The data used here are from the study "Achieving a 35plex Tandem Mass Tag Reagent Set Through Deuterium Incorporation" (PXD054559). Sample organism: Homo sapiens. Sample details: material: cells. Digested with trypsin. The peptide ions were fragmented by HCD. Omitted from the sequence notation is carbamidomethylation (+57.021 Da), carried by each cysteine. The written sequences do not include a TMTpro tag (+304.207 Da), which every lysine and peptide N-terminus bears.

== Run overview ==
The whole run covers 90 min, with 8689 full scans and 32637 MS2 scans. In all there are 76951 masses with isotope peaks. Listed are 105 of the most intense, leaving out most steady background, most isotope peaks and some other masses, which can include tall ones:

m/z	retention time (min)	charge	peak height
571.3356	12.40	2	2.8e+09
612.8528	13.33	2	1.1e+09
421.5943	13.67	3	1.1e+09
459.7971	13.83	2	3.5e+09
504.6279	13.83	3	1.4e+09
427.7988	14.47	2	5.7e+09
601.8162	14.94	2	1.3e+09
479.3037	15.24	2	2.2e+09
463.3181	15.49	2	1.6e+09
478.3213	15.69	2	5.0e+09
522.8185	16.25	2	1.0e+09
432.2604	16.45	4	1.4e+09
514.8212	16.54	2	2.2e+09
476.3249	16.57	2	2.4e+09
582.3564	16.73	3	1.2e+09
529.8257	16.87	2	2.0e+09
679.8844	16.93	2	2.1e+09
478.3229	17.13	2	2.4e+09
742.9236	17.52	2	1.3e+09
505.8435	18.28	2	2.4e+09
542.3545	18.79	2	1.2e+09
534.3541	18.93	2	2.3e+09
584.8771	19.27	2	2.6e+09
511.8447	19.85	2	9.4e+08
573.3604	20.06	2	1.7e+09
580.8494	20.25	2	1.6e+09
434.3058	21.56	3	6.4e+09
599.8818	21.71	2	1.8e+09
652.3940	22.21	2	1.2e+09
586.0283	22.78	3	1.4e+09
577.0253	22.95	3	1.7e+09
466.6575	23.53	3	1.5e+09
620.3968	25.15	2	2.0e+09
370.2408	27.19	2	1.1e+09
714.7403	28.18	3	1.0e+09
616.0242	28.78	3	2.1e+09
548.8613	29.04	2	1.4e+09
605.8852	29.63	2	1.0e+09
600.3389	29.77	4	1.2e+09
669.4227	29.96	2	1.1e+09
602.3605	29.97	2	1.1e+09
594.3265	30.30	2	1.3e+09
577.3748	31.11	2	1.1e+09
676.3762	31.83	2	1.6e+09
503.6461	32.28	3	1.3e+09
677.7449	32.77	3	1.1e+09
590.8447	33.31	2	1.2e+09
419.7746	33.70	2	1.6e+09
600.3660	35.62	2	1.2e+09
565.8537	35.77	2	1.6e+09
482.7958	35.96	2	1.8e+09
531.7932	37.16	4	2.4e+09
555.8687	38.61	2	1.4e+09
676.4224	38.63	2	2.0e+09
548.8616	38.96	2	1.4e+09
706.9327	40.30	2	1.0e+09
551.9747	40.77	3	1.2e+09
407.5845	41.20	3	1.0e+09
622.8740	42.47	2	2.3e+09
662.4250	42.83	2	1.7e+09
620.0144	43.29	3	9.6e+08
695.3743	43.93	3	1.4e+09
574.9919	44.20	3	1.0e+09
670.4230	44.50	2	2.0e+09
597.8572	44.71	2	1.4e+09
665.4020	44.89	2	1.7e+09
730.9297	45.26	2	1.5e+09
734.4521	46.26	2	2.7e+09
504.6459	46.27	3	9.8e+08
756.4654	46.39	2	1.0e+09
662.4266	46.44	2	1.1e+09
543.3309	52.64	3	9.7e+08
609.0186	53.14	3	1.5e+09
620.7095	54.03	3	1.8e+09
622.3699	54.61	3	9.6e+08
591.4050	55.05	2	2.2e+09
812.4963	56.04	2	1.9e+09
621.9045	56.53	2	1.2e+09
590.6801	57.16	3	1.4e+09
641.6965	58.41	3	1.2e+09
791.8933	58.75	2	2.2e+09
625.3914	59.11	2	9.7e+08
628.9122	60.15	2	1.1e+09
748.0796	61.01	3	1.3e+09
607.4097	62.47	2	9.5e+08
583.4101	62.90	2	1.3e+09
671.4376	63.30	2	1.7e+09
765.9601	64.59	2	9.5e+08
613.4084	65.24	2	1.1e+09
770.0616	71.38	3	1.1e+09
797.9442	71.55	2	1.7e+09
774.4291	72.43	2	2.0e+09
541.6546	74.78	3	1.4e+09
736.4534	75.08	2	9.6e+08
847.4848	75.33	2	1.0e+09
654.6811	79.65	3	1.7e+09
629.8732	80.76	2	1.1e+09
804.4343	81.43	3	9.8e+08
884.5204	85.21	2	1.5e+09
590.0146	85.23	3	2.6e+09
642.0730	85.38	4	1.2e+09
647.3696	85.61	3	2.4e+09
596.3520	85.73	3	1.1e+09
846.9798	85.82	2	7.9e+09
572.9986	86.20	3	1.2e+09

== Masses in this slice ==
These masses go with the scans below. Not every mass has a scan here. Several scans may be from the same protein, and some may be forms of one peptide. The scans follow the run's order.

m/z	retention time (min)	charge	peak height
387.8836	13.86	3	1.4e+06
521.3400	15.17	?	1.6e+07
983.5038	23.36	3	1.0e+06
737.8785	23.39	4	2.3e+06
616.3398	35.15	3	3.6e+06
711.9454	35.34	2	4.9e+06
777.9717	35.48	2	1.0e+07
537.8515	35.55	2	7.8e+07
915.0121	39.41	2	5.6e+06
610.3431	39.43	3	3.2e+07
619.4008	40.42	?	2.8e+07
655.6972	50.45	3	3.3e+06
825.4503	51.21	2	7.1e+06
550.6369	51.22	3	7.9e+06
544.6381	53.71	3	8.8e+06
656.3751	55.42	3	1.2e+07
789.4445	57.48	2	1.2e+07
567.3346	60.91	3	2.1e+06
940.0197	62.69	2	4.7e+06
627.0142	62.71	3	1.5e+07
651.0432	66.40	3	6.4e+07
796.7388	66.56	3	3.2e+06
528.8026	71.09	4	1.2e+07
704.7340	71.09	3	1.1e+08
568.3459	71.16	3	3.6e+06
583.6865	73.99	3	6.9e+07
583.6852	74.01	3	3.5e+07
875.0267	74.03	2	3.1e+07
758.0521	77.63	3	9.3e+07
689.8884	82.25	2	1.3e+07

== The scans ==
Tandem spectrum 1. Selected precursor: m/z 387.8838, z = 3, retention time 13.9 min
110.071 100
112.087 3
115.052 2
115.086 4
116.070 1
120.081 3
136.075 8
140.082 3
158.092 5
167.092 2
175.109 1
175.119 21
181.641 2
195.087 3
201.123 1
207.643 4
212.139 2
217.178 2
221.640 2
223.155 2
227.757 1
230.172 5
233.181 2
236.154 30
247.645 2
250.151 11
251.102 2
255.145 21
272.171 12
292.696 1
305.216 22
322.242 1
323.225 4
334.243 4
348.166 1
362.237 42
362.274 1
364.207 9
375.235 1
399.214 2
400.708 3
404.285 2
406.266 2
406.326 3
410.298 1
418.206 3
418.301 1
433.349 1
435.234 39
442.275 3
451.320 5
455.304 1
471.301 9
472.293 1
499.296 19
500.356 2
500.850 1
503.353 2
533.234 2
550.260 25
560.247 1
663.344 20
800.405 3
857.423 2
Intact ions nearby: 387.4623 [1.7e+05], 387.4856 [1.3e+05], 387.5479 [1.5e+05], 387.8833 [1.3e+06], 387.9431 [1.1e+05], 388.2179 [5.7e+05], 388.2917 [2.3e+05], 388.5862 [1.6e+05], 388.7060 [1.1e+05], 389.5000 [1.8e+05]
Assignments: {"y1 +R": 175.119, "y2 +P": 272.171, "y3 +Y": 435.234, "y4 +D": 550.260, "y5 +L": 663.344, "y6 +H": 800.405, "y6^2": 400.708, "b1 +G": 362.237, "b2 +H": 499.296, "b2^2": 250.151, "b4^2 +LD": 364.207, "y1-NH3": 158.092, "y2-NH3": 255.145, "y3-NH3": 418.206, "y4-NH3": 533.234, "a1": 334.243, "a2": 471.301, "immonium H": 110.071, "immonium R-NH3": 112.087, "immonium Y": 136.075, "tag ion": 305.216}
Putative peptide: GHLDYPR
ID confidence: 0.99

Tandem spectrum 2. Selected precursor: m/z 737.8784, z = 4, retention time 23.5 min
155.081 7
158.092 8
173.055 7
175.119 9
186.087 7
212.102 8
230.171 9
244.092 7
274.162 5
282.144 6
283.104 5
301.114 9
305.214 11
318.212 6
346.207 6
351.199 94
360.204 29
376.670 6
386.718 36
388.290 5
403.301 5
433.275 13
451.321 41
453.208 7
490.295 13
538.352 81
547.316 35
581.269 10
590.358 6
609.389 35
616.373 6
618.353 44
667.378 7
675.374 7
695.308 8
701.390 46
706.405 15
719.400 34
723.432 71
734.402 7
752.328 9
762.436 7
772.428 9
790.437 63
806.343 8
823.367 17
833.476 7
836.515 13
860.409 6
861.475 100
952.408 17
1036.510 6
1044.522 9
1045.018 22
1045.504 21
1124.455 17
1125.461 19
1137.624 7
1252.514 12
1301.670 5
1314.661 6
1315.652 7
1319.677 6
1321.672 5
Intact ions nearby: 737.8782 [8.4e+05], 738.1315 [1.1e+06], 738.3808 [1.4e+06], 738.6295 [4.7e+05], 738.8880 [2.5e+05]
Assignments: {"y1 +K": 451.321, "y2 +S": 538.352, "y3 +A": 609.389, "y4 +N": 723.432, "y5 +I": 836.515, "y18^2": 1044.522, "b2 +GA": 433.275, "b3 +G": 490.295, "b4 +G": 547.316, "b5 +A": 618.353, "b6 +T": 719.400, "b7 +A": 790.437, "b8 +A": 861.475, "y4-NH3": 706.405, "y10-NH3": 1319.677, "b6-H2O": 701.390, "b7-H2O": 772.428, "a5": 590.358, "a8": 833.476, "int. NA-CO": 158.092, "int. GD": 173.055, "int. NA": 186.087, "int. DQ": 244.092, "int. PPS": 282.144, "int. GDQ": 301.114, "int. PPSGN": 453.208, "int. PPSGNQ": 581.269, "tag ion": 305.214}
Putative peptide: GAGGATAAPPSGNQNGAEGDQINASK
ID confidence: 0.90

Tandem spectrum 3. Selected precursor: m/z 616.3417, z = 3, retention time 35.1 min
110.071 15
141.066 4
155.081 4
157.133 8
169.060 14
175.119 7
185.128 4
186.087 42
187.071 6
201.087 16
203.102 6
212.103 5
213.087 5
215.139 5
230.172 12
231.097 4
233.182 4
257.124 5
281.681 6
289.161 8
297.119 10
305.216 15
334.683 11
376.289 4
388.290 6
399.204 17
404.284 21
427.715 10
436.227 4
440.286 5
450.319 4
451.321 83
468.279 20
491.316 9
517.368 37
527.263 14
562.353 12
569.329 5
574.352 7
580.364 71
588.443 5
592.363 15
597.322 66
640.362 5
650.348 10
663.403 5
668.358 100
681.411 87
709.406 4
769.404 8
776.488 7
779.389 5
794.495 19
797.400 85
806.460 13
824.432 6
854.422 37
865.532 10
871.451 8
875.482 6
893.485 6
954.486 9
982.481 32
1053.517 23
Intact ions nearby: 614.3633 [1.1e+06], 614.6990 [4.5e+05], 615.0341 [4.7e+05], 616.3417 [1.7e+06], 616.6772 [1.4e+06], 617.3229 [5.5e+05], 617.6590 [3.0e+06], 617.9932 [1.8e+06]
Assignments: {"y1 +K": 451.321, "y2 +E": 580.364, "y3 +T": 681.411, "y4 +L": 794.495, "y5 +A": 865.532, "b1 +Y": 468.279, "b2 +E": 597.322, "b3 +A": 668.358, "b4 +E": 797.400, "b5 +G": 854.422, "b6 +Q": 982.481, "b7 +A": 1053.517, "y2-H2O": 562.353, "y2-H2O^2": 281.681, "y3-H2O": 663.403, "y4-H2O": 776.488, "b3-H2O": 650.348, "b4-H2O": 779.389, "a1": 440.286, "a2": 569.329, "a3": 640.362, "a4": 769.404, "a6": 954.486, "int. AL-CO": 157.133, "int. EG-H2O": 169.060, "int. AL": 185.128, "int. GQ": 186.087, "int. EG": 187.071, "int. EA": 201.087, "int. TE-CO": 203.102, "int. TE-H2O": 213.087, "int. LT": 215.139, "int. TE": 231.097, "int. GQA": 257.124, "tag ion": 305.216}
Putative peptide: YEAEGQALTEK
ID confidence: 0.99

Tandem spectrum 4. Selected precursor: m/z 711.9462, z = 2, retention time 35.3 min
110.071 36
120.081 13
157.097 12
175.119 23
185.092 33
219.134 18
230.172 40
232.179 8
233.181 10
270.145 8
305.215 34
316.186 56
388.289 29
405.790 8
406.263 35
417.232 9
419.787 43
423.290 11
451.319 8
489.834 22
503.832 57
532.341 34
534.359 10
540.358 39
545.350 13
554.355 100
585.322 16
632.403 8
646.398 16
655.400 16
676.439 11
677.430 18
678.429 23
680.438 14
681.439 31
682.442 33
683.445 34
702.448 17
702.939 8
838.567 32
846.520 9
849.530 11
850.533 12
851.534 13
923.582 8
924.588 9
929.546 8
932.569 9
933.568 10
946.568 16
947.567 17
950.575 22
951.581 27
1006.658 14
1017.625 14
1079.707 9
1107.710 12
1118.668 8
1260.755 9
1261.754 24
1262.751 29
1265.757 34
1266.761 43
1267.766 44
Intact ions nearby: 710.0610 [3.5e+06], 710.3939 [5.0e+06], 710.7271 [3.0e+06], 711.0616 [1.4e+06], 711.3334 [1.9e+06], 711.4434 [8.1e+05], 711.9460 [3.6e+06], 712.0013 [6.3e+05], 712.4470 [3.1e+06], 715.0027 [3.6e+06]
Assignments: {"y2 +SL": 219.134, "y3 +P": 316.186, "y4 +T": 417.232, "y6 +PA": 585.322, "y7 +K": 1017.625, "b1 +T": 406.263, "b2 +K": 838.567, "b4 +PA": 1006.658, "b4^2": 503.832, "b5 +T": 1107.710, "b5^2": 554.355, "b7^2 +PS": 646.398, "b5-H2O^2": 545.350, "a5": 1079.707, "p-H2O^2": 702.939, "int. PAT": 270.145, "int. KPAT": 702.448, "tag ion": 305.215}
Putative peptide: TKPATPSL
ID confidence: 0.98

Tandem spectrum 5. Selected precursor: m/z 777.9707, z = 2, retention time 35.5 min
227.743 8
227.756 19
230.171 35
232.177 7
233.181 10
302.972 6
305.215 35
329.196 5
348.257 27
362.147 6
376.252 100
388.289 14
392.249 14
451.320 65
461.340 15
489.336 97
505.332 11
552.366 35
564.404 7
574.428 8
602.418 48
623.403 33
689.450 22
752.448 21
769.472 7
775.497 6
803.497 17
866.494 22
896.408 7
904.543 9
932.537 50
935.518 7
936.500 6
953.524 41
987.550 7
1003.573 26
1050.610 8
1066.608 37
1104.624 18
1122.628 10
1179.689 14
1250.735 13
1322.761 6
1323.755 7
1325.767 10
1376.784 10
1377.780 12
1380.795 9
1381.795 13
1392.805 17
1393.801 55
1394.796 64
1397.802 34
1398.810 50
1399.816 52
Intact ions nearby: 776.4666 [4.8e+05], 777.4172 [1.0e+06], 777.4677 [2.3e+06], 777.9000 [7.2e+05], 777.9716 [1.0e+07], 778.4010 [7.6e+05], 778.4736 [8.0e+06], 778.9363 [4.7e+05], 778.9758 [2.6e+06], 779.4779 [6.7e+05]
Assignments: {"y1 +K": 451.320, "y2 +T": 552.366, "y3 +A": 623.403, "y4 +E": 752.448, "y5 +N": 866.494, "y6 +S": 953.524, "y7 +L": 1066.608, "y8 +I": 1179.689, "b1 +A": 376.252, "b2 +I": 489.336, "b3 +L": 602.418, "b4 +S": 689.450, "b5 +N": 803.497, "b6 +E": 932.537, "b7 +A": 1003.573, "b8 +T": 1104.624, "y6-H2O": 935.518, "y6-NH3": 936.500, "a1": 348.257, "a2": 461.340, "a3": 574.428, "a5": 775.497, "a6": 904.543, "tag ion": 305.215}
Putative peptide: AILSNEATK
ID confidence: 0.99

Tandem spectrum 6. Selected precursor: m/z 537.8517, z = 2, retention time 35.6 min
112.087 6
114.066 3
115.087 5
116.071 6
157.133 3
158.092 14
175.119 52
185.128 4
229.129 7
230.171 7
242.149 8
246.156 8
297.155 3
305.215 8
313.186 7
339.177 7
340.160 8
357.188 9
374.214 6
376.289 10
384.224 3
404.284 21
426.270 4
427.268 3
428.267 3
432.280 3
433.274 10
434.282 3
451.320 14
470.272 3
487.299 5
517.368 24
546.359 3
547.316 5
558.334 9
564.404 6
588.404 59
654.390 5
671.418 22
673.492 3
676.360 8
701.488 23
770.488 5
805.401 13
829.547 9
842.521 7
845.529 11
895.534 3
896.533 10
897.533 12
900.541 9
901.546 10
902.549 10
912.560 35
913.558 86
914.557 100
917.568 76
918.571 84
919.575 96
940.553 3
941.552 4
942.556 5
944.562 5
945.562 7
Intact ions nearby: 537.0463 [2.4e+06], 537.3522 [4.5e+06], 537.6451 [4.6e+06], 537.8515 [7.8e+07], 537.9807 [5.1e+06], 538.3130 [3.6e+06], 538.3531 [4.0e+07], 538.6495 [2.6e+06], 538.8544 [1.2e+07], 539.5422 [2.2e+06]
Assignments: {"y1 +R": 175.119, "y2 +A": 246.156, "y3 +Q": 374.214, "y4 +L": 487.299, "y5 +A": 558.334, "y6 +L": 671.418, "b1 +V": 404.284, "b2 +L": 517.368, "b3 +A": 588.404, "b4 +L": 701.488, "b5 +Q": 829.547, "y1-NH3": 158.092, "y2-NH3": 229.129, "y3-NH3": 357.188, "y4-NH3": 470.272, "y6-NH3": 654.390, "a1": 376.289, "a4": 673.492, "int. ALQ": 313.186, "int. ALQA": 384.224, "int. LALQ": 426.270, "immonium R-NH3": 112.087, "tag ion": 305.215}
Putative peptide: VLALQAR
ID confidence: 0.99

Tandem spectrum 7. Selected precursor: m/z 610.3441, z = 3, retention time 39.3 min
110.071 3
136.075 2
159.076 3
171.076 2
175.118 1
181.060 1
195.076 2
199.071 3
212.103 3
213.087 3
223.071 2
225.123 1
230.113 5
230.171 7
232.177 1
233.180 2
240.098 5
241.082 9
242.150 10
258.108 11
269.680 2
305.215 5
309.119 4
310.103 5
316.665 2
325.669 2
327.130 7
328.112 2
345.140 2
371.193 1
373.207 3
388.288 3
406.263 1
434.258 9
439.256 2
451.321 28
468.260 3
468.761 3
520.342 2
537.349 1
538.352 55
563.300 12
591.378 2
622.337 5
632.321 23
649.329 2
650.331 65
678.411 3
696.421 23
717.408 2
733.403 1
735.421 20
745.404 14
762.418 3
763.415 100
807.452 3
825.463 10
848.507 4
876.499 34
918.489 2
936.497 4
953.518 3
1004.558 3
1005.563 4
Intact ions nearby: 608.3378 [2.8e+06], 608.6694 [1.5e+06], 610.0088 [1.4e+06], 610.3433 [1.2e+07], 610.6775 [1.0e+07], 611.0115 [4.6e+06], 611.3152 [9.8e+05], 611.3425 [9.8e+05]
Assignments: {"y1 +K": 451.321, "y2 +S": 538.352, "y2^2": 269.680, "y4 +SA": 696.421, "y5 +E": 825.463, "y6 +Q": 953.518, "b1 +E": 434.258, "b2 +E": 563.300, "b3 +S": 650.331, "b4 +L": 763.415, "b5 +I": 876.499, "b6 +Q": 1004.558, "y2-H2O": 520.342, "y3-H2O": 591.378, "y4-H2O": 678.411, "y5-H2O": 807.452, "y6-NH3": 936.497, "y6-H2O^2": 468.260, "b3-H2O": 632.321, "b4-H2O": 745.404, "a1": 406.263, "a3": 622.337, "a4": 735.421, "a5": 848.507, "int. SA": 159.076, "int. QE-CO": 230.113, "int. QE-H2O": 240.098, "int. IQ": 242.150, "int. QE": 258.108, "int. QES-H2O": 327.130, "int. QES": 345.140, "int. IQE": 371.193, "tag ion": 305.215, "y6-H2O^2 M+1": 468.761, "b6 M+1": 1005.563}
Putative peptide: EESLIQESASK
ID confidence: 0.99

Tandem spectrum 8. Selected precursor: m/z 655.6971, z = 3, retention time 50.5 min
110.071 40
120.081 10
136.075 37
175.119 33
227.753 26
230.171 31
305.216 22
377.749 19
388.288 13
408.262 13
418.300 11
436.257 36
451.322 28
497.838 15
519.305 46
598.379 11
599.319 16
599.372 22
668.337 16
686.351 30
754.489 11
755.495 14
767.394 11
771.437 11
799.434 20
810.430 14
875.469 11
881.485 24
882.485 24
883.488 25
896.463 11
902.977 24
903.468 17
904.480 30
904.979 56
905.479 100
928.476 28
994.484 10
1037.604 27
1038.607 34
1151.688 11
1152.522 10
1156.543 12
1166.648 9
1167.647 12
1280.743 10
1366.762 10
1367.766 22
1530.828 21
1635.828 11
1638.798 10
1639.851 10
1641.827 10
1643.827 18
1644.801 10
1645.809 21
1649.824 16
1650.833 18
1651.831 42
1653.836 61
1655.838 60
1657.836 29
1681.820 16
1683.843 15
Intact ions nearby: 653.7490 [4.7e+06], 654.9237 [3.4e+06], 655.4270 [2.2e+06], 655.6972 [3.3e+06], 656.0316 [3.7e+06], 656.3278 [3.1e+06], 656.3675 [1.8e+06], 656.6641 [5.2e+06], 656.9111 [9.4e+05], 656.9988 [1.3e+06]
Assignments: {"y1 +K": 451.322, "y3 +RF": 754.489, "y3^2": 377.749, "y6 +PAD": 1037.604, "y6^2": 519.305, "y7 +E": 1166.648, "y9 +SI": 1366.762, "b1 +M": 436.257, "b2 +Y": 599.319, "b3 +S": 686.351, "b4 +I": 799.434, "b5 +E": 928.476, "b3-H2O": 668.337, "a1": 408.262, "a4": 771.437, "immonium F": 120.081, "immonium Y": 136.075, "tag ion": 305.216, "y6 M+1": 1038.607, "y7 M+1": 1167.647}
Putative peptide: MYSIEPADRFK
ID confidence: 0.99

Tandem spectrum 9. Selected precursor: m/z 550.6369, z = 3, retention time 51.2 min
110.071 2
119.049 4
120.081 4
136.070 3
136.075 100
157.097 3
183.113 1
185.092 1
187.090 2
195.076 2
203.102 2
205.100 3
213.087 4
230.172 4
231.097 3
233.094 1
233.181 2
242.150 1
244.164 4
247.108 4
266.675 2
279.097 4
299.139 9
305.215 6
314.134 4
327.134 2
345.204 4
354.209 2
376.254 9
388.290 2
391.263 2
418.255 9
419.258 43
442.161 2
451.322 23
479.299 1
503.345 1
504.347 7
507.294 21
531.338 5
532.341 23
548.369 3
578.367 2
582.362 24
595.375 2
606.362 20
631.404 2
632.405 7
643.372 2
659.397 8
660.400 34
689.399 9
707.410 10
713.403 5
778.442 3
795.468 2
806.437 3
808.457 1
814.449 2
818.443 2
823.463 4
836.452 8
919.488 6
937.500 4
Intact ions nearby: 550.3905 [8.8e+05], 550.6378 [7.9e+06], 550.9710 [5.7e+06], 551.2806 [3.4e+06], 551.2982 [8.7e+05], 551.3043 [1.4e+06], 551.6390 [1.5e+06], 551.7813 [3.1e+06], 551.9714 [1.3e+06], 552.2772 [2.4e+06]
Assignments: {"y1 +K": 451.322, "y2 +M": 582.362, "y3 +M": 713.403, "y4 +T": 814.449, "b1 +A": 376.254, "b2 +M": 507.294, "b3 +V": 606.362, "b4 +T": 707.410, "b5 +E": 836.452, "b6 +T": 937.500, "b4-H2O": 689.399, "b5-H2O": 818.443, "b6-H2O": 919.488, "a2": 479.299, "a3": 578.367, "a5": 808.457, "tag ion": 305.215}
Putative peptide: AMVTETMMK
ID confidence: 0.99

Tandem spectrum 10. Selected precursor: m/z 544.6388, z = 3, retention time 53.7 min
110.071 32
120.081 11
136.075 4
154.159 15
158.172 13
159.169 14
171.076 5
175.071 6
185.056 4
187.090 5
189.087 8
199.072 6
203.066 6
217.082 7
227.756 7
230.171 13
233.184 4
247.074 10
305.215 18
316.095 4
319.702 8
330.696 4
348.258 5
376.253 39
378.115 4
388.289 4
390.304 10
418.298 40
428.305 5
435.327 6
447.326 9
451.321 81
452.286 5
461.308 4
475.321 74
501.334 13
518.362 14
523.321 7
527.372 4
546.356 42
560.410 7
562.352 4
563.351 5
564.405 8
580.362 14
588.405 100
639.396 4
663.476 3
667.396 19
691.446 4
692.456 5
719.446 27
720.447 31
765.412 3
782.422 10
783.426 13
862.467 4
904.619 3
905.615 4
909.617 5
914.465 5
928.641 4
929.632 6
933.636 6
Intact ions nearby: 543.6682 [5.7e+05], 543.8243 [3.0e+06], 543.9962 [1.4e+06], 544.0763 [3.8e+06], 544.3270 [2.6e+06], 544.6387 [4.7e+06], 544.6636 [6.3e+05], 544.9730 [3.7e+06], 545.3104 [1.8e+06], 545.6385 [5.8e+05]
Assignments: {"y1 +K": 451.321, "y2 +E": 580.362, "y3 +S": 667.396, "y4 +D": 782.422, "b1 +A": 376.253, "b2 +V": 475.321, "b3 +L": 588.405, "b4 +M": 719.446, "y2-H2O": 562.352, "a1": 348.258, "a2": 447.326, "a3": 560.410, "a4": 691.446, "int. DS-CO": 175.071, "int. DS-H2O": 185.056, "int. SE-CO": 189.087, "int. SE-H2O": 199.072, "int. DS": 203.066, "int. SE": 217.082, "int. MD": 247.074, "int. MMD": 378.115, "tag ion": 305.215}
Putative peptide: AVLMMDSEK
ID confidence: 0.99

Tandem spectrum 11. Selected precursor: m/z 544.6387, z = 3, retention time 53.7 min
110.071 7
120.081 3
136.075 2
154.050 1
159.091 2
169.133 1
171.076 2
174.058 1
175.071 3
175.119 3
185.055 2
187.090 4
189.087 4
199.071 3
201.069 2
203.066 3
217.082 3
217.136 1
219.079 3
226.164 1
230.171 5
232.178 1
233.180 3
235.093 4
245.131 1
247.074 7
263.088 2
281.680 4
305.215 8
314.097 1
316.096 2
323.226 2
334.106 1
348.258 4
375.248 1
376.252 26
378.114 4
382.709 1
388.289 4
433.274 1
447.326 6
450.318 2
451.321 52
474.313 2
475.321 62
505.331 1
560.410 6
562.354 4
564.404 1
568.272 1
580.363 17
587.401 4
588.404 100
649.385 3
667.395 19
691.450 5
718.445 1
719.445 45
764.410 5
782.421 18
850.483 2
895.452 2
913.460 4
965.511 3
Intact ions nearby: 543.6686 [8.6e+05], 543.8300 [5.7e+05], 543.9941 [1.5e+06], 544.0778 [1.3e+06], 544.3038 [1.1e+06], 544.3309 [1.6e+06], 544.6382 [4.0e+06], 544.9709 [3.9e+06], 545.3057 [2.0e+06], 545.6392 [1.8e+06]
The same precursor as scan 10 and at about the same time. The peaks in common include scan 10's b1, b2, b3, b4, y1, y2, y3 and y4.
Assignments: {"y1 +K": 451.321, "y1^2": 226.164, "y2 +E": 580.363, "y3 +S": 667.395, "y4 +D": 782.421, "y5 +M": 913.460, "b1 +A": 376.252, "b2 +V": 475.321, "b3 +L": 588.404, "b4 +M": 719.445, "b5 +M": 850.483, "b6 +D": 965.511, "y2-H2O": 562.354, "y2-H2O^2": 281.680, "y3-H2O": 649.385, "y4-H2O": 764.410, "y4-H2O^2": 382.709, "y5-H2O": 895.452, "a1": 348.258, "a2": 447.326, "a3": 560.410, "a4": 691.450, "int. DS-CO": 175.071, "int. DS-H2O": 185.055, "int. SE-CO": 189.087, "int. SE-H2O": 199.071, "int. DS": 203.066, "int. SE": 217.082, "int. LM-CO": 217.136, "int. MD-CO": 219.079, "int. MM-CO": 235.093, "int. LM": 245.131, "int. MD": 247.074, "int. MM": 263.088, "int. MDS-H2O": 316.096, "int. MDS": 334.106, "int. MMD": 378.114, "tag ion": 305.215}
Putative peptide: AVLMMDSEK
ID confidence: 0.99

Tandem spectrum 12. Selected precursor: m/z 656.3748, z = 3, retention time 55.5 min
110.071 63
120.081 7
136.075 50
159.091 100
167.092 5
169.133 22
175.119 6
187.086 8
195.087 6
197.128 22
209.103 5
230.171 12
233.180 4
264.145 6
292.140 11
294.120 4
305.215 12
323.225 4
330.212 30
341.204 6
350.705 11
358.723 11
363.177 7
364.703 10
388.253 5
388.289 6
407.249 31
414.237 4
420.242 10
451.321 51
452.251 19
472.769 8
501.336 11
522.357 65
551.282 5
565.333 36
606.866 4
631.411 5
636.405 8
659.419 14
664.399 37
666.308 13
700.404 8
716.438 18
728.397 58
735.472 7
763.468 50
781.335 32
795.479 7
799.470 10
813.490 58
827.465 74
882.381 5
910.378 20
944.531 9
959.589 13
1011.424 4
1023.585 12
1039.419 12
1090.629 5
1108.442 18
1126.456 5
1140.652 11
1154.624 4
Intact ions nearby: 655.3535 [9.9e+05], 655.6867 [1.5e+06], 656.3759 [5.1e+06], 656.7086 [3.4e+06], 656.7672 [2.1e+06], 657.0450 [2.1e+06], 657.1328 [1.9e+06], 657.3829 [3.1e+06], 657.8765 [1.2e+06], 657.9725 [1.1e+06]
Assignments: {"y1 +K": 451.321, "y2 +A": 522.357, "y3 +H": 659.419, "y3^2": 330.212, "y4 +G": 716.438, "y4^2": 358.723, "y5 +P": 813.490, "y5^2": 407.249, "y6 +M": 944.531, "y6^2": 472.769, "y8 +PV": 1140.652, "b1 +M[Oxidation]": 452.251, "b2 +L": 565.333, "b3 +Y": 728.397, "b4 +V": 827.465, "b6 +PV": 1023.585, "b7 +M": 1154.624, "b2-CH4SO": 501.336, "b3-CH4SO": 664.399, "b4-CH4SO": 763.468, "b6-CH4SO": 959.589, "b7-CH4SO": 1090.629, "a3": 700.404, "a4": 799.470, "int. GH-CO": 167.092, "int. VP-CO": 169.133, "int. GH": 195.087, "int. VP": 197.128, "int. HA": 209.103, "int. PGH": 292.140, "int. PGHA": 363.177, "immonium H": 110.071, "immonium Y": 136.075, "tag ion": 305.215}
Putative peptide: M[Oxidation]LYVPVMPGHAK
ID confidence: 0.99

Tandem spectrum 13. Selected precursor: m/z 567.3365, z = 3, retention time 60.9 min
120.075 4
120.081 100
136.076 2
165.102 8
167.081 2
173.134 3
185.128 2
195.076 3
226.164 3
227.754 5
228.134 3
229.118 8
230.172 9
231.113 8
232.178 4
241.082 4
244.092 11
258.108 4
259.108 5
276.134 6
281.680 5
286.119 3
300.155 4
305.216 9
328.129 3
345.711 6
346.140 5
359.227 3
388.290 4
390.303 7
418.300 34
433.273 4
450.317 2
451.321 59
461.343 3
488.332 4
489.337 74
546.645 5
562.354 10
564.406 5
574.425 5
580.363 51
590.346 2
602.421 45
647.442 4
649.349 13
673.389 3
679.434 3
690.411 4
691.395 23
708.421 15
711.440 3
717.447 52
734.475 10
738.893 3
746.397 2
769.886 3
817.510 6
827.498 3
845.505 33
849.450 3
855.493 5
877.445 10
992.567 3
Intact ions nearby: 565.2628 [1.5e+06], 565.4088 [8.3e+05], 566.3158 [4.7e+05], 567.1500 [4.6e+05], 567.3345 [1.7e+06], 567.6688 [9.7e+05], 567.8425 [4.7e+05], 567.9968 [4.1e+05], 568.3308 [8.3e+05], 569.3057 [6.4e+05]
Assignments: {"y1 +K": 451.321, "y1^2": 226.164, "y2 +E": 580.363, "y3 +Q": 708.421, "y4 +F": 855.493, "b1 +L": 418.300, "b2 +A": 489.337, "b3 +L": 602.421, "b4 +D": 717.447, "b5 +Q": 845.505, "b6 +F": 992.567, "y2-H2O": 562.354, "y2-H2O^2": 281.680, "y3-H2O": 690.411, "y3-NH3": 691.395, "y3-H2O^2": 345.711, "b5-H2O": 827.498, "a1": 390.303, "a2": 461.343, "a3": 574.425, "a5": 817.510, "int. AL": 185.128, "int. LD": 229.118, "int. DQ": 244.092, "int. QE": 258.108, "int. QF": 276.134, "int. ALD": 300.155, "immonium F": 120.081, "tag ion": 305.216}
Putative peptide: LALDQFQEK
ID confidence: 0.99

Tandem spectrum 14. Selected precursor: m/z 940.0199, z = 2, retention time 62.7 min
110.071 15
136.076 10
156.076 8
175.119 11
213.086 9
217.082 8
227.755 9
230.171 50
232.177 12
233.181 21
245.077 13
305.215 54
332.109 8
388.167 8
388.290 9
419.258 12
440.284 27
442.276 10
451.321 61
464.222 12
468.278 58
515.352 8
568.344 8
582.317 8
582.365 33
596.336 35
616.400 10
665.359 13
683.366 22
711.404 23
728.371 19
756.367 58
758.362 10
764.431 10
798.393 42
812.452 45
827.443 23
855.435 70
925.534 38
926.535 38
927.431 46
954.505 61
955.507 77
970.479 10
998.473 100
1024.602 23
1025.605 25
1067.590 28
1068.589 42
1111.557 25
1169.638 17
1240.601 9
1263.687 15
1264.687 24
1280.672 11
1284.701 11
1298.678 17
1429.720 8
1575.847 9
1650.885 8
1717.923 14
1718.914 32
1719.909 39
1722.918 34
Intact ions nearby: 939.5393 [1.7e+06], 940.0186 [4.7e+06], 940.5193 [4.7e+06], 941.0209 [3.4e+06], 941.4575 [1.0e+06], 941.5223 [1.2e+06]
Assignments: {"y1 +K": 451.321, "y2 +M": 582.365, "y3 +E": 711.404, "y4 +T": 812.452, "y5 +L": 925.534, "y6 +V": 1024.602, "b1 +Y": 468.278, "b2 +Q": 596.336, "b3 +C": 756.367, "b4 +V": 855.435, "b5 +V": 954.505, "b6 +L": 1067.590, "a1": 440.284, "a2": 568.344, "a3": 728.371, "a4": 827.443, "int. QCV": 388.167, "immonium Y": 136.076, "tag ion": 305.215, "y5 M+1": 926.535, "y6 M+1": 1025.605}
Putative peptide: YQCVVLTEMK
ID confidence: 0.99

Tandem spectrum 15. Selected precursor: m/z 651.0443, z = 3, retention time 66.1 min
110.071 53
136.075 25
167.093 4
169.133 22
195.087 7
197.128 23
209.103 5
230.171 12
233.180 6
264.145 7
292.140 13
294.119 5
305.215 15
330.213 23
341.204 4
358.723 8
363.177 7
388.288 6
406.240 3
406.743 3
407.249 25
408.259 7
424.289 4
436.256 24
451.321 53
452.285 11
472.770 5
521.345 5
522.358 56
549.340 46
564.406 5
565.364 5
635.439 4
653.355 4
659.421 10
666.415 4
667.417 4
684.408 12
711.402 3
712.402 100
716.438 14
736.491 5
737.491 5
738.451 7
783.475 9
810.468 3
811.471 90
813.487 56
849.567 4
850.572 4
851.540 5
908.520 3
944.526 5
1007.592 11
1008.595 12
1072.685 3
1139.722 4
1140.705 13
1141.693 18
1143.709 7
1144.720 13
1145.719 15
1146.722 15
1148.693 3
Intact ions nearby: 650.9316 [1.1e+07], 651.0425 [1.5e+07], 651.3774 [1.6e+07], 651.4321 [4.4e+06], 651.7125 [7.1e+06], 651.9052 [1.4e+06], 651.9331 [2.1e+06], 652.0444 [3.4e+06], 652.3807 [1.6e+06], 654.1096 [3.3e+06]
Compared with scan 12, the neutral mass is about 15.99 Da lighter. Recurring here: scan 12's y3, y3^2, y4, y4^2, y5, y5^2, y6 and y6^2. Moved by the same mass: that scan's b1 to 436.256, b2 to 549.340, b3 to 712.402, b4 to 811.471, b6 to 1007.592.
Assignments: {"y1 +K": 451.321, "y2 +A": 522.358, "y3 +H": 659.421, "y3^2": 330.213, "y4 +G": 716.438, "y4^2": 358.723, "y5 +P": 813.487, "y5^2": 407.249, "y6 +M": 944.526, "y6^2": 472.770, "b1 +M": 436.256, "b2 +L": 549.340, "b3 +Y": 712.402, "b4 +V": 811.471, "b5 +P": 908.520, "b6 +V": 1007.592, "a1": 408.259, "a2": 521.345, "a3": 684.408, "a4": 783.475, "int. GH-CO": 167.093, "int. VP-CO": 169.133, "int. GH": 195.087, "int. VP": 197.128, "int. HA": 209.103, "int. PGH": 292.140, "int. PGHA": 363.177, "immonium H": 110.071, "immonium Y": 136.075, "tag ion": 305.215, "b6 M+1": 1008.595}
Putative peptide: MLYVPVMPGHAK
ID confidence: 0.99

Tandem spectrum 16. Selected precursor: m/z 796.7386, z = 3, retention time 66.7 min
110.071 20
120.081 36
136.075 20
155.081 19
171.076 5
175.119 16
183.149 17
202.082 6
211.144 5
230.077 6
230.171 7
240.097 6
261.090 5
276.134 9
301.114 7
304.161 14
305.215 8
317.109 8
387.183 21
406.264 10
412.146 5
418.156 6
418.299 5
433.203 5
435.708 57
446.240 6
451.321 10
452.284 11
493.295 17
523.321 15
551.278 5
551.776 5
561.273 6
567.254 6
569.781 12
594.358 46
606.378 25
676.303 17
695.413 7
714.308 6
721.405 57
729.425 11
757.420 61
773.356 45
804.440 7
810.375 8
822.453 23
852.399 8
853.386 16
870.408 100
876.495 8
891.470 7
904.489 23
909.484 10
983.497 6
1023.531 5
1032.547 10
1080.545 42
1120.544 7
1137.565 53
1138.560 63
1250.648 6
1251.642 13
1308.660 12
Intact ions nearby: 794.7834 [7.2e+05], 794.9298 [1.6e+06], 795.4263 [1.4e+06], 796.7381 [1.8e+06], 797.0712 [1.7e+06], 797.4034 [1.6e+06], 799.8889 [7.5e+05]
Assignments: {"y1 +R": 175.119, "y2 +E": 304.161, "y3 +E": 433.203, "y5 +GW": 676.303, "y6 +P": 773.356, "y6^2": 387.183, "y7 +P": 870.408, "y7^2": 435.708, "y8 +L": 983.497, "y9 +P": 1080.545, "y10 +G": 1137.565, "y11 +L": 1250.648, "b1 +T": 406.264, "b2 +S": 493.295, "b3 +L": 606.378, "b4 +D": 721.405, "b5 +T": 822.453, "b6 +S": 909.484, "b7 +N": 1023.531, "b8 +D": 1138.560, "b9 +L": 1251.642, "b10 +G": 1308.660, "y7-H2O": 852.399, "y7-NH3": 853.386, "b5-H2O": 804.440, "b6-H2O": 891.470, "b8-H2O": 1120.544, "int. GP": 155.081, "int. PL-CO": 183.149, "int. SN": 202.082, "int. PL": 211.144, "int. ND": 230.077, "int. SND": 317.109, "int. DTSN": 418.156, "int. PPGWE": 567.254, "tag ion": 305.215}
Putative peptide: TSLDTSNDLGPLPPGWEER
ID confidence: 0.99

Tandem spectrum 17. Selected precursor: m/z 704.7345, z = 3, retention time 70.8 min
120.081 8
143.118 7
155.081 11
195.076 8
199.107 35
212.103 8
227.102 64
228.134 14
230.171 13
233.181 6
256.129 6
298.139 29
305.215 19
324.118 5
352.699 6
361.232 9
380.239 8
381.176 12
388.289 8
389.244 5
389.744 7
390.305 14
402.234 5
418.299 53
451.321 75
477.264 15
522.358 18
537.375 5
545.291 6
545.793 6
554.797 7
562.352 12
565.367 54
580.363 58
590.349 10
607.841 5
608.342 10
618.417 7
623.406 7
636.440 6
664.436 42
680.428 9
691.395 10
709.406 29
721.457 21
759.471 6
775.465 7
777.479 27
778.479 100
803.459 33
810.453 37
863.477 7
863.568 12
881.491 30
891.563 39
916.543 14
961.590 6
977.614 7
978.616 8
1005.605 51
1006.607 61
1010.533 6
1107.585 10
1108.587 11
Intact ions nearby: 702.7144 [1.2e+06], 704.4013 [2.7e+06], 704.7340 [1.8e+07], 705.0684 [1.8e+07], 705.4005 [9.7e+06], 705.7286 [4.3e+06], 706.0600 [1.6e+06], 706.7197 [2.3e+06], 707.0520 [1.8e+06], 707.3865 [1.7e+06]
Assignments: {"y1 +K": 451.321, "y2 +E": 580.363, "y3 +E": 709.406, "y4 +T": 810.453, "y5 +A": 881.491, "y6 +E": 1010.533, "y7 +P": 1107.585, "b1 +I": 418.299, "b2 +F": 565.367, "b3 +V": 664.436, "b4 +G": 721.457, "b5 +G": 778.479, "b6 +L": 891.563, "b7 +N": 1005.605, "y2-H2O": 562.352, "y3-H2O": 691.395, "y5-H2O": 863.477, "y7-H2O^2": 545.291, "a1": 390.305, "a2": 537.375, "a3": 636.440, "a6": 863.568, "a7": 977.614, "int. PE-CO": 199.107, "int. NP": 212.103, "int. PE": 227.102, "int. LN": 228.134, "int. PEA": 298.139, "immonium F": 120.081, "tag ion": 305.215, "y7-H2O^2 M+1": 545.793, "a7 M+1": 978.616, "b7 M+1": 1006.607, "y7 M+1": 1108.587}
Putative peptide: IFVGGLNPEATEEK
ID confidence: 0.99

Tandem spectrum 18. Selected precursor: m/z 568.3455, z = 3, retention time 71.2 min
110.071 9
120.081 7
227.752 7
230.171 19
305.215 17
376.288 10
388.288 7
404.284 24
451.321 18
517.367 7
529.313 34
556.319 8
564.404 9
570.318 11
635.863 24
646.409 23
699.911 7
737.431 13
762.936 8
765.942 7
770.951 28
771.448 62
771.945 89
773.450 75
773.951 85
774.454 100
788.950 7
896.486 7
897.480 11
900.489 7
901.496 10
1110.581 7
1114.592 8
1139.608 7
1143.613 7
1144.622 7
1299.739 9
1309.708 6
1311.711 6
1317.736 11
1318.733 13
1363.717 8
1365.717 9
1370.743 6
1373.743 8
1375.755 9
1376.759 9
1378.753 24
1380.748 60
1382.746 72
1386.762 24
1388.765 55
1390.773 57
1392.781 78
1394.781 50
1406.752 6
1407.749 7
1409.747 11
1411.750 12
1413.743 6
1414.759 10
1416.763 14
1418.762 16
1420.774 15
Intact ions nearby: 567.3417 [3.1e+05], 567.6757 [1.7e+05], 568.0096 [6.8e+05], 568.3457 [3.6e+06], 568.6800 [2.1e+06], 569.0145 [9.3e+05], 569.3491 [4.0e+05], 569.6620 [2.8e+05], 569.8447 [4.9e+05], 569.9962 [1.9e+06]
Assignments: {"y1 +K": 451.321, "y2 +L": 564.404, "y6^2": 529.313, "y8 +LE": 1299.739, "b1 +V": 404.284, "b2 +L": 517.367, "b3 +E": 646.409, "a1": 376.288, "tag ion": 305.215}
Putative peptide: VLELQTELK + a sodium ion in place of a proton (+21.982 Da) (site open)
ID confidence: 0.40
Runners-up: none of these - 0.60

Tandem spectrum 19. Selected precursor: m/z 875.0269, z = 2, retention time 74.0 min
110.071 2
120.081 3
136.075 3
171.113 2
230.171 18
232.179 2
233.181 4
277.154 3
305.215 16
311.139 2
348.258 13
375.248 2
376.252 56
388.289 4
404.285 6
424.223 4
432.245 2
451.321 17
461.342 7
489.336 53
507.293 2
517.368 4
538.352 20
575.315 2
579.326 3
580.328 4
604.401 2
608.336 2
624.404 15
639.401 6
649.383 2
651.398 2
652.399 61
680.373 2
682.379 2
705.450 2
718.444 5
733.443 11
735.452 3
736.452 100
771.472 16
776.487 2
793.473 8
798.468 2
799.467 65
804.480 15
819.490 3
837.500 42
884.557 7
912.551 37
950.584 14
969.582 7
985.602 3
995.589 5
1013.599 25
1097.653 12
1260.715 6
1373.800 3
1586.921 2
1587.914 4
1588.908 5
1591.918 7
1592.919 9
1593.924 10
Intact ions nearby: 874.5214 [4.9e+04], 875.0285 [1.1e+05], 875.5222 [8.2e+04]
Assignments: {"y1 +K": 451.321, "y2 +S": 538.352, "y3 +T": 639.401, "y4 +P": 736.452, "y5 +T": 837.500, "y6 +I": 950.584, "y7 +F": 1097.653, "y8 +Y": 1260.715, "y9 +L": 1373.800, "b1 +A": 376.252, "b2 +L": 489.336, "b3 +Y": 652.399, "b4 +F": 799.467, "b5 +I": 912.551, "b6 +T": 1013.599, "y4-H2O": 718.444, "y5-H2O": 819.490, "b6-H2O": 995.589, "a1": 348.258, "a2": 461.342, "a3": 624.404, "a4": 771.472, "a5": 884.557, "a6": 985.602, "int. LY": 277.154, "int. YF": 311.139, "int. LYF": 424.223, "immonium F": 120.081, "immonium Y": 136.075, "tag ion": 305.215}
Putative peptide: ALYFITPTSK
ID confidence: 0.99

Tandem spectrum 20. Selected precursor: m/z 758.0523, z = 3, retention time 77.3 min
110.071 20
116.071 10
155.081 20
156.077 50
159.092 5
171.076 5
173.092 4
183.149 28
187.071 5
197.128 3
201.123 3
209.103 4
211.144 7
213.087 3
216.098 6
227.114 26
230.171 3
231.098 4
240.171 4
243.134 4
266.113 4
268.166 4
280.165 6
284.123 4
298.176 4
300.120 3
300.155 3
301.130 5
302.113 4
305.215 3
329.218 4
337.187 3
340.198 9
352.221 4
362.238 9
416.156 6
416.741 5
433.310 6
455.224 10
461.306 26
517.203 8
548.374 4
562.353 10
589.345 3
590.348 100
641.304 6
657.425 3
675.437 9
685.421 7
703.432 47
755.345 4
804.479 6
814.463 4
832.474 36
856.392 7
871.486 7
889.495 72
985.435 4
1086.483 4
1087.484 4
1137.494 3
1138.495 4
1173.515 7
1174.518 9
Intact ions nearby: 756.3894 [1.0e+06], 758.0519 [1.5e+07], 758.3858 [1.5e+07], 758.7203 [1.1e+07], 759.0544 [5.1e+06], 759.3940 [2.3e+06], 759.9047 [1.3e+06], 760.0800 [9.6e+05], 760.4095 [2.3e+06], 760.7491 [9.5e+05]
Assignments: {"y1 +H": 156.077, "y2 +A": 227.114, "y3 +I": 340.198, "y4 +D": 455.224, "y5 +W": 641.304, "y6 +N": 755.345, "y7 +T": 856.392, "y8 +E": 985.435, "y9 +T": 1086.483, "y10 +S": 1173.515, "b1 +G": 362.238, "b2 +V": 461.306, "b3 +E": 590.348, "b4 +I": 703.432, "b5 +E": 832.474, "b6 +G": 889.495, "y2-H2O": 209.103, "b4-H2O": 685.421, "b5-H2O": 814.463, "b6-H2O": 871.486, "a2": 433.310, "a3": 562.353, "a4": 675.437, "a5": 804.479, "int. GP": 155.081, "int. PL-CO": 183.149, "int. EG": 187.071, "int. LS": 201.123, "int. PL": 211.144, "int. TE-H2O": 213.087, "int. TN": 216.098, "int. TE": 231.098, "int. EI": 243.134, "int. EGP-H2O": 266.113, "int. GPL": 268.166, "int. PLS-H2O": 280.165, "int. EGP": 284.123, "int. PLS": 298.176, "int. IEG": 300.155, "int. NW": 301.130, "int. WD": 302.113, "int. NWD": 416.156, "int. TNWD": 517.203, "immonium H": 110.071, "immonium W": 159.092, "tag ion": 305.215, "y9 M+1": 1087.484, "y10 M+1": 1174.518}
Putative peptide: GVEIEGPLSTETNWDIAH
ID confidence: 0.99

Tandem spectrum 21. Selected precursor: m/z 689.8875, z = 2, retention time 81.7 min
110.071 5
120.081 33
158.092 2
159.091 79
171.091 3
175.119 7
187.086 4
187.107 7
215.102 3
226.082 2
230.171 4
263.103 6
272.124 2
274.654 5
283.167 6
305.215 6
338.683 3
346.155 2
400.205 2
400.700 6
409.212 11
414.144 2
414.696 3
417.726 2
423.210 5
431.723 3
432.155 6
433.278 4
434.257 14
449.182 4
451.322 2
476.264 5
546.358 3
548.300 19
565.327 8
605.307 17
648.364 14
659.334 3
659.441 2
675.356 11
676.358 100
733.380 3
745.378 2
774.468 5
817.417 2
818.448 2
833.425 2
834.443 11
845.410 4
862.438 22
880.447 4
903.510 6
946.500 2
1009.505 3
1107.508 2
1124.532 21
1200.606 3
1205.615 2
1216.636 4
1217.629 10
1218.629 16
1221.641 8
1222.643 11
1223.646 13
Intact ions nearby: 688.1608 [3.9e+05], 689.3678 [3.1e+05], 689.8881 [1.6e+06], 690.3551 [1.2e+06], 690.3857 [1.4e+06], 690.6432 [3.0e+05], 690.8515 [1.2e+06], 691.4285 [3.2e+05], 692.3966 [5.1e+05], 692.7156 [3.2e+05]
Assignments: {"y1 +R": 175.119, "y4 +LMG": 476.264, "y5 +E": 605.307, "y7 +LD": 833.425, "y8 +L": 946.500, "b1 +Q": 433.278, "b2 +L": 546.358, "b3 +L": 659.441, "b4 +D": 774.468, "b5 +E": 903.510, "y1-NH3": 158.092, "y3-NH3": 346.155, "tag ion": 305.215}
Putative peptide: QLLDELMGR
ID confidence: 0.80
Runners-up: none of these - 0.20

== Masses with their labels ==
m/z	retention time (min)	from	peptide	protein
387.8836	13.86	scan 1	GHLDYPR	MAN2A1
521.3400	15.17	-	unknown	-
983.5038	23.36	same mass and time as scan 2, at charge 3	GAGGATAAPPSGNQNGAEGDQINASK	HNRNPAB
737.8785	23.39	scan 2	GAGGATAAPPSGNQNGAEGDQINASK	HNRNPAB
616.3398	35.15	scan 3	YEAEGQALTEK	BICD2
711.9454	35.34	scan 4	TKPATPSL	BICD2
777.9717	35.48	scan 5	AILSNEATK	UBA6
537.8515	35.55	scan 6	VLALQAR	SRPK1
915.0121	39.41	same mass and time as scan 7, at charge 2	EESLIQESASK	BICD2
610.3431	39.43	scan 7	EESLIQESASK	BICD2
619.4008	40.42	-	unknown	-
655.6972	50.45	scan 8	MYSIEPADRFK	UBA6
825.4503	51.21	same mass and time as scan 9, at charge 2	AMVTETMMK	BICD2
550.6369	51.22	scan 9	AMVTETMMK	BICD2
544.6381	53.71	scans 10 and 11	AVLMMDSEK	NEDD4
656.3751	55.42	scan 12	M[Oxidation]LYVPVMPGHAK	UBA6
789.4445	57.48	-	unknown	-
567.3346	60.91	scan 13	LALDQFQEK	UBA6
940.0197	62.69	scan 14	YQCVVLTEMK	UBA6
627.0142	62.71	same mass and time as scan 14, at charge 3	YQCVVLTEMK	UBA6
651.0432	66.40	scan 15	MLYVPVMPGHAK	UBA6
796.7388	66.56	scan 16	TSLDTSNDLGPLPPGWEER	NEDD4
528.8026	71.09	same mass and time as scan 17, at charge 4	IFVGGLNPEATEEK	a variant or close relative of HNRNPAB
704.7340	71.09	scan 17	IFVGGLNPEATEEK	a variant or close relative of HNRNPAB
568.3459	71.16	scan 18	VLELQTELK with a sodium ion in place of a proton (+21.982 Da); the site is not settled (only a guess)	BICD2, if the peptide is right
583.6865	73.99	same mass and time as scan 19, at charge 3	ALYFITPTSK	STXBP3
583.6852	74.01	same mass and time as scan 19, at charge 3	ALYFITPTSK	STXBP3
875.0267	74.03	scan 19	ALYFITPTSK	STXBP3
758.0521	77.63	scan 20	GVEIEGPLSTETNWDIAH	PSMB4
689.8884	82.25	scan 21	QLLDELMGR (uncertain)	LUC7L3, if the peptide is right

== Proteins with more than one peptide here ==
- Scans 2 and 17: 2 peptides of Heterogeneous nuclear ribonucleoprotein A/B (HNRNPAB, Q99729) or of its close relatives.
- Scans 3, 4, 7 and 9: 4 peptides of Protein bicaudal D homolog 2 (BICD2, Q8TD16). These scans cover residues 100-110, 474-484, 720-728 and 817-824 of its 824 residues. Scan 18 may belong here too.
- Scans 5, 8, 12, 13, 14 and 15: 5 peptides of Ubiquitin-like modifier-activating enzyme 6 (UBA6, A0AVT1). These scans cover residues 154-163, 330-338, 831-839, 872-882 and 992-1003 of its 1052 residues.
- Scans 10, 11 and 16: 2 peptides of E3 ubiquitin-protein ligase NEDD4 (NEDD4, P46934). These scans cover residues 883-901 and 1230-1238 of its 1319 residues.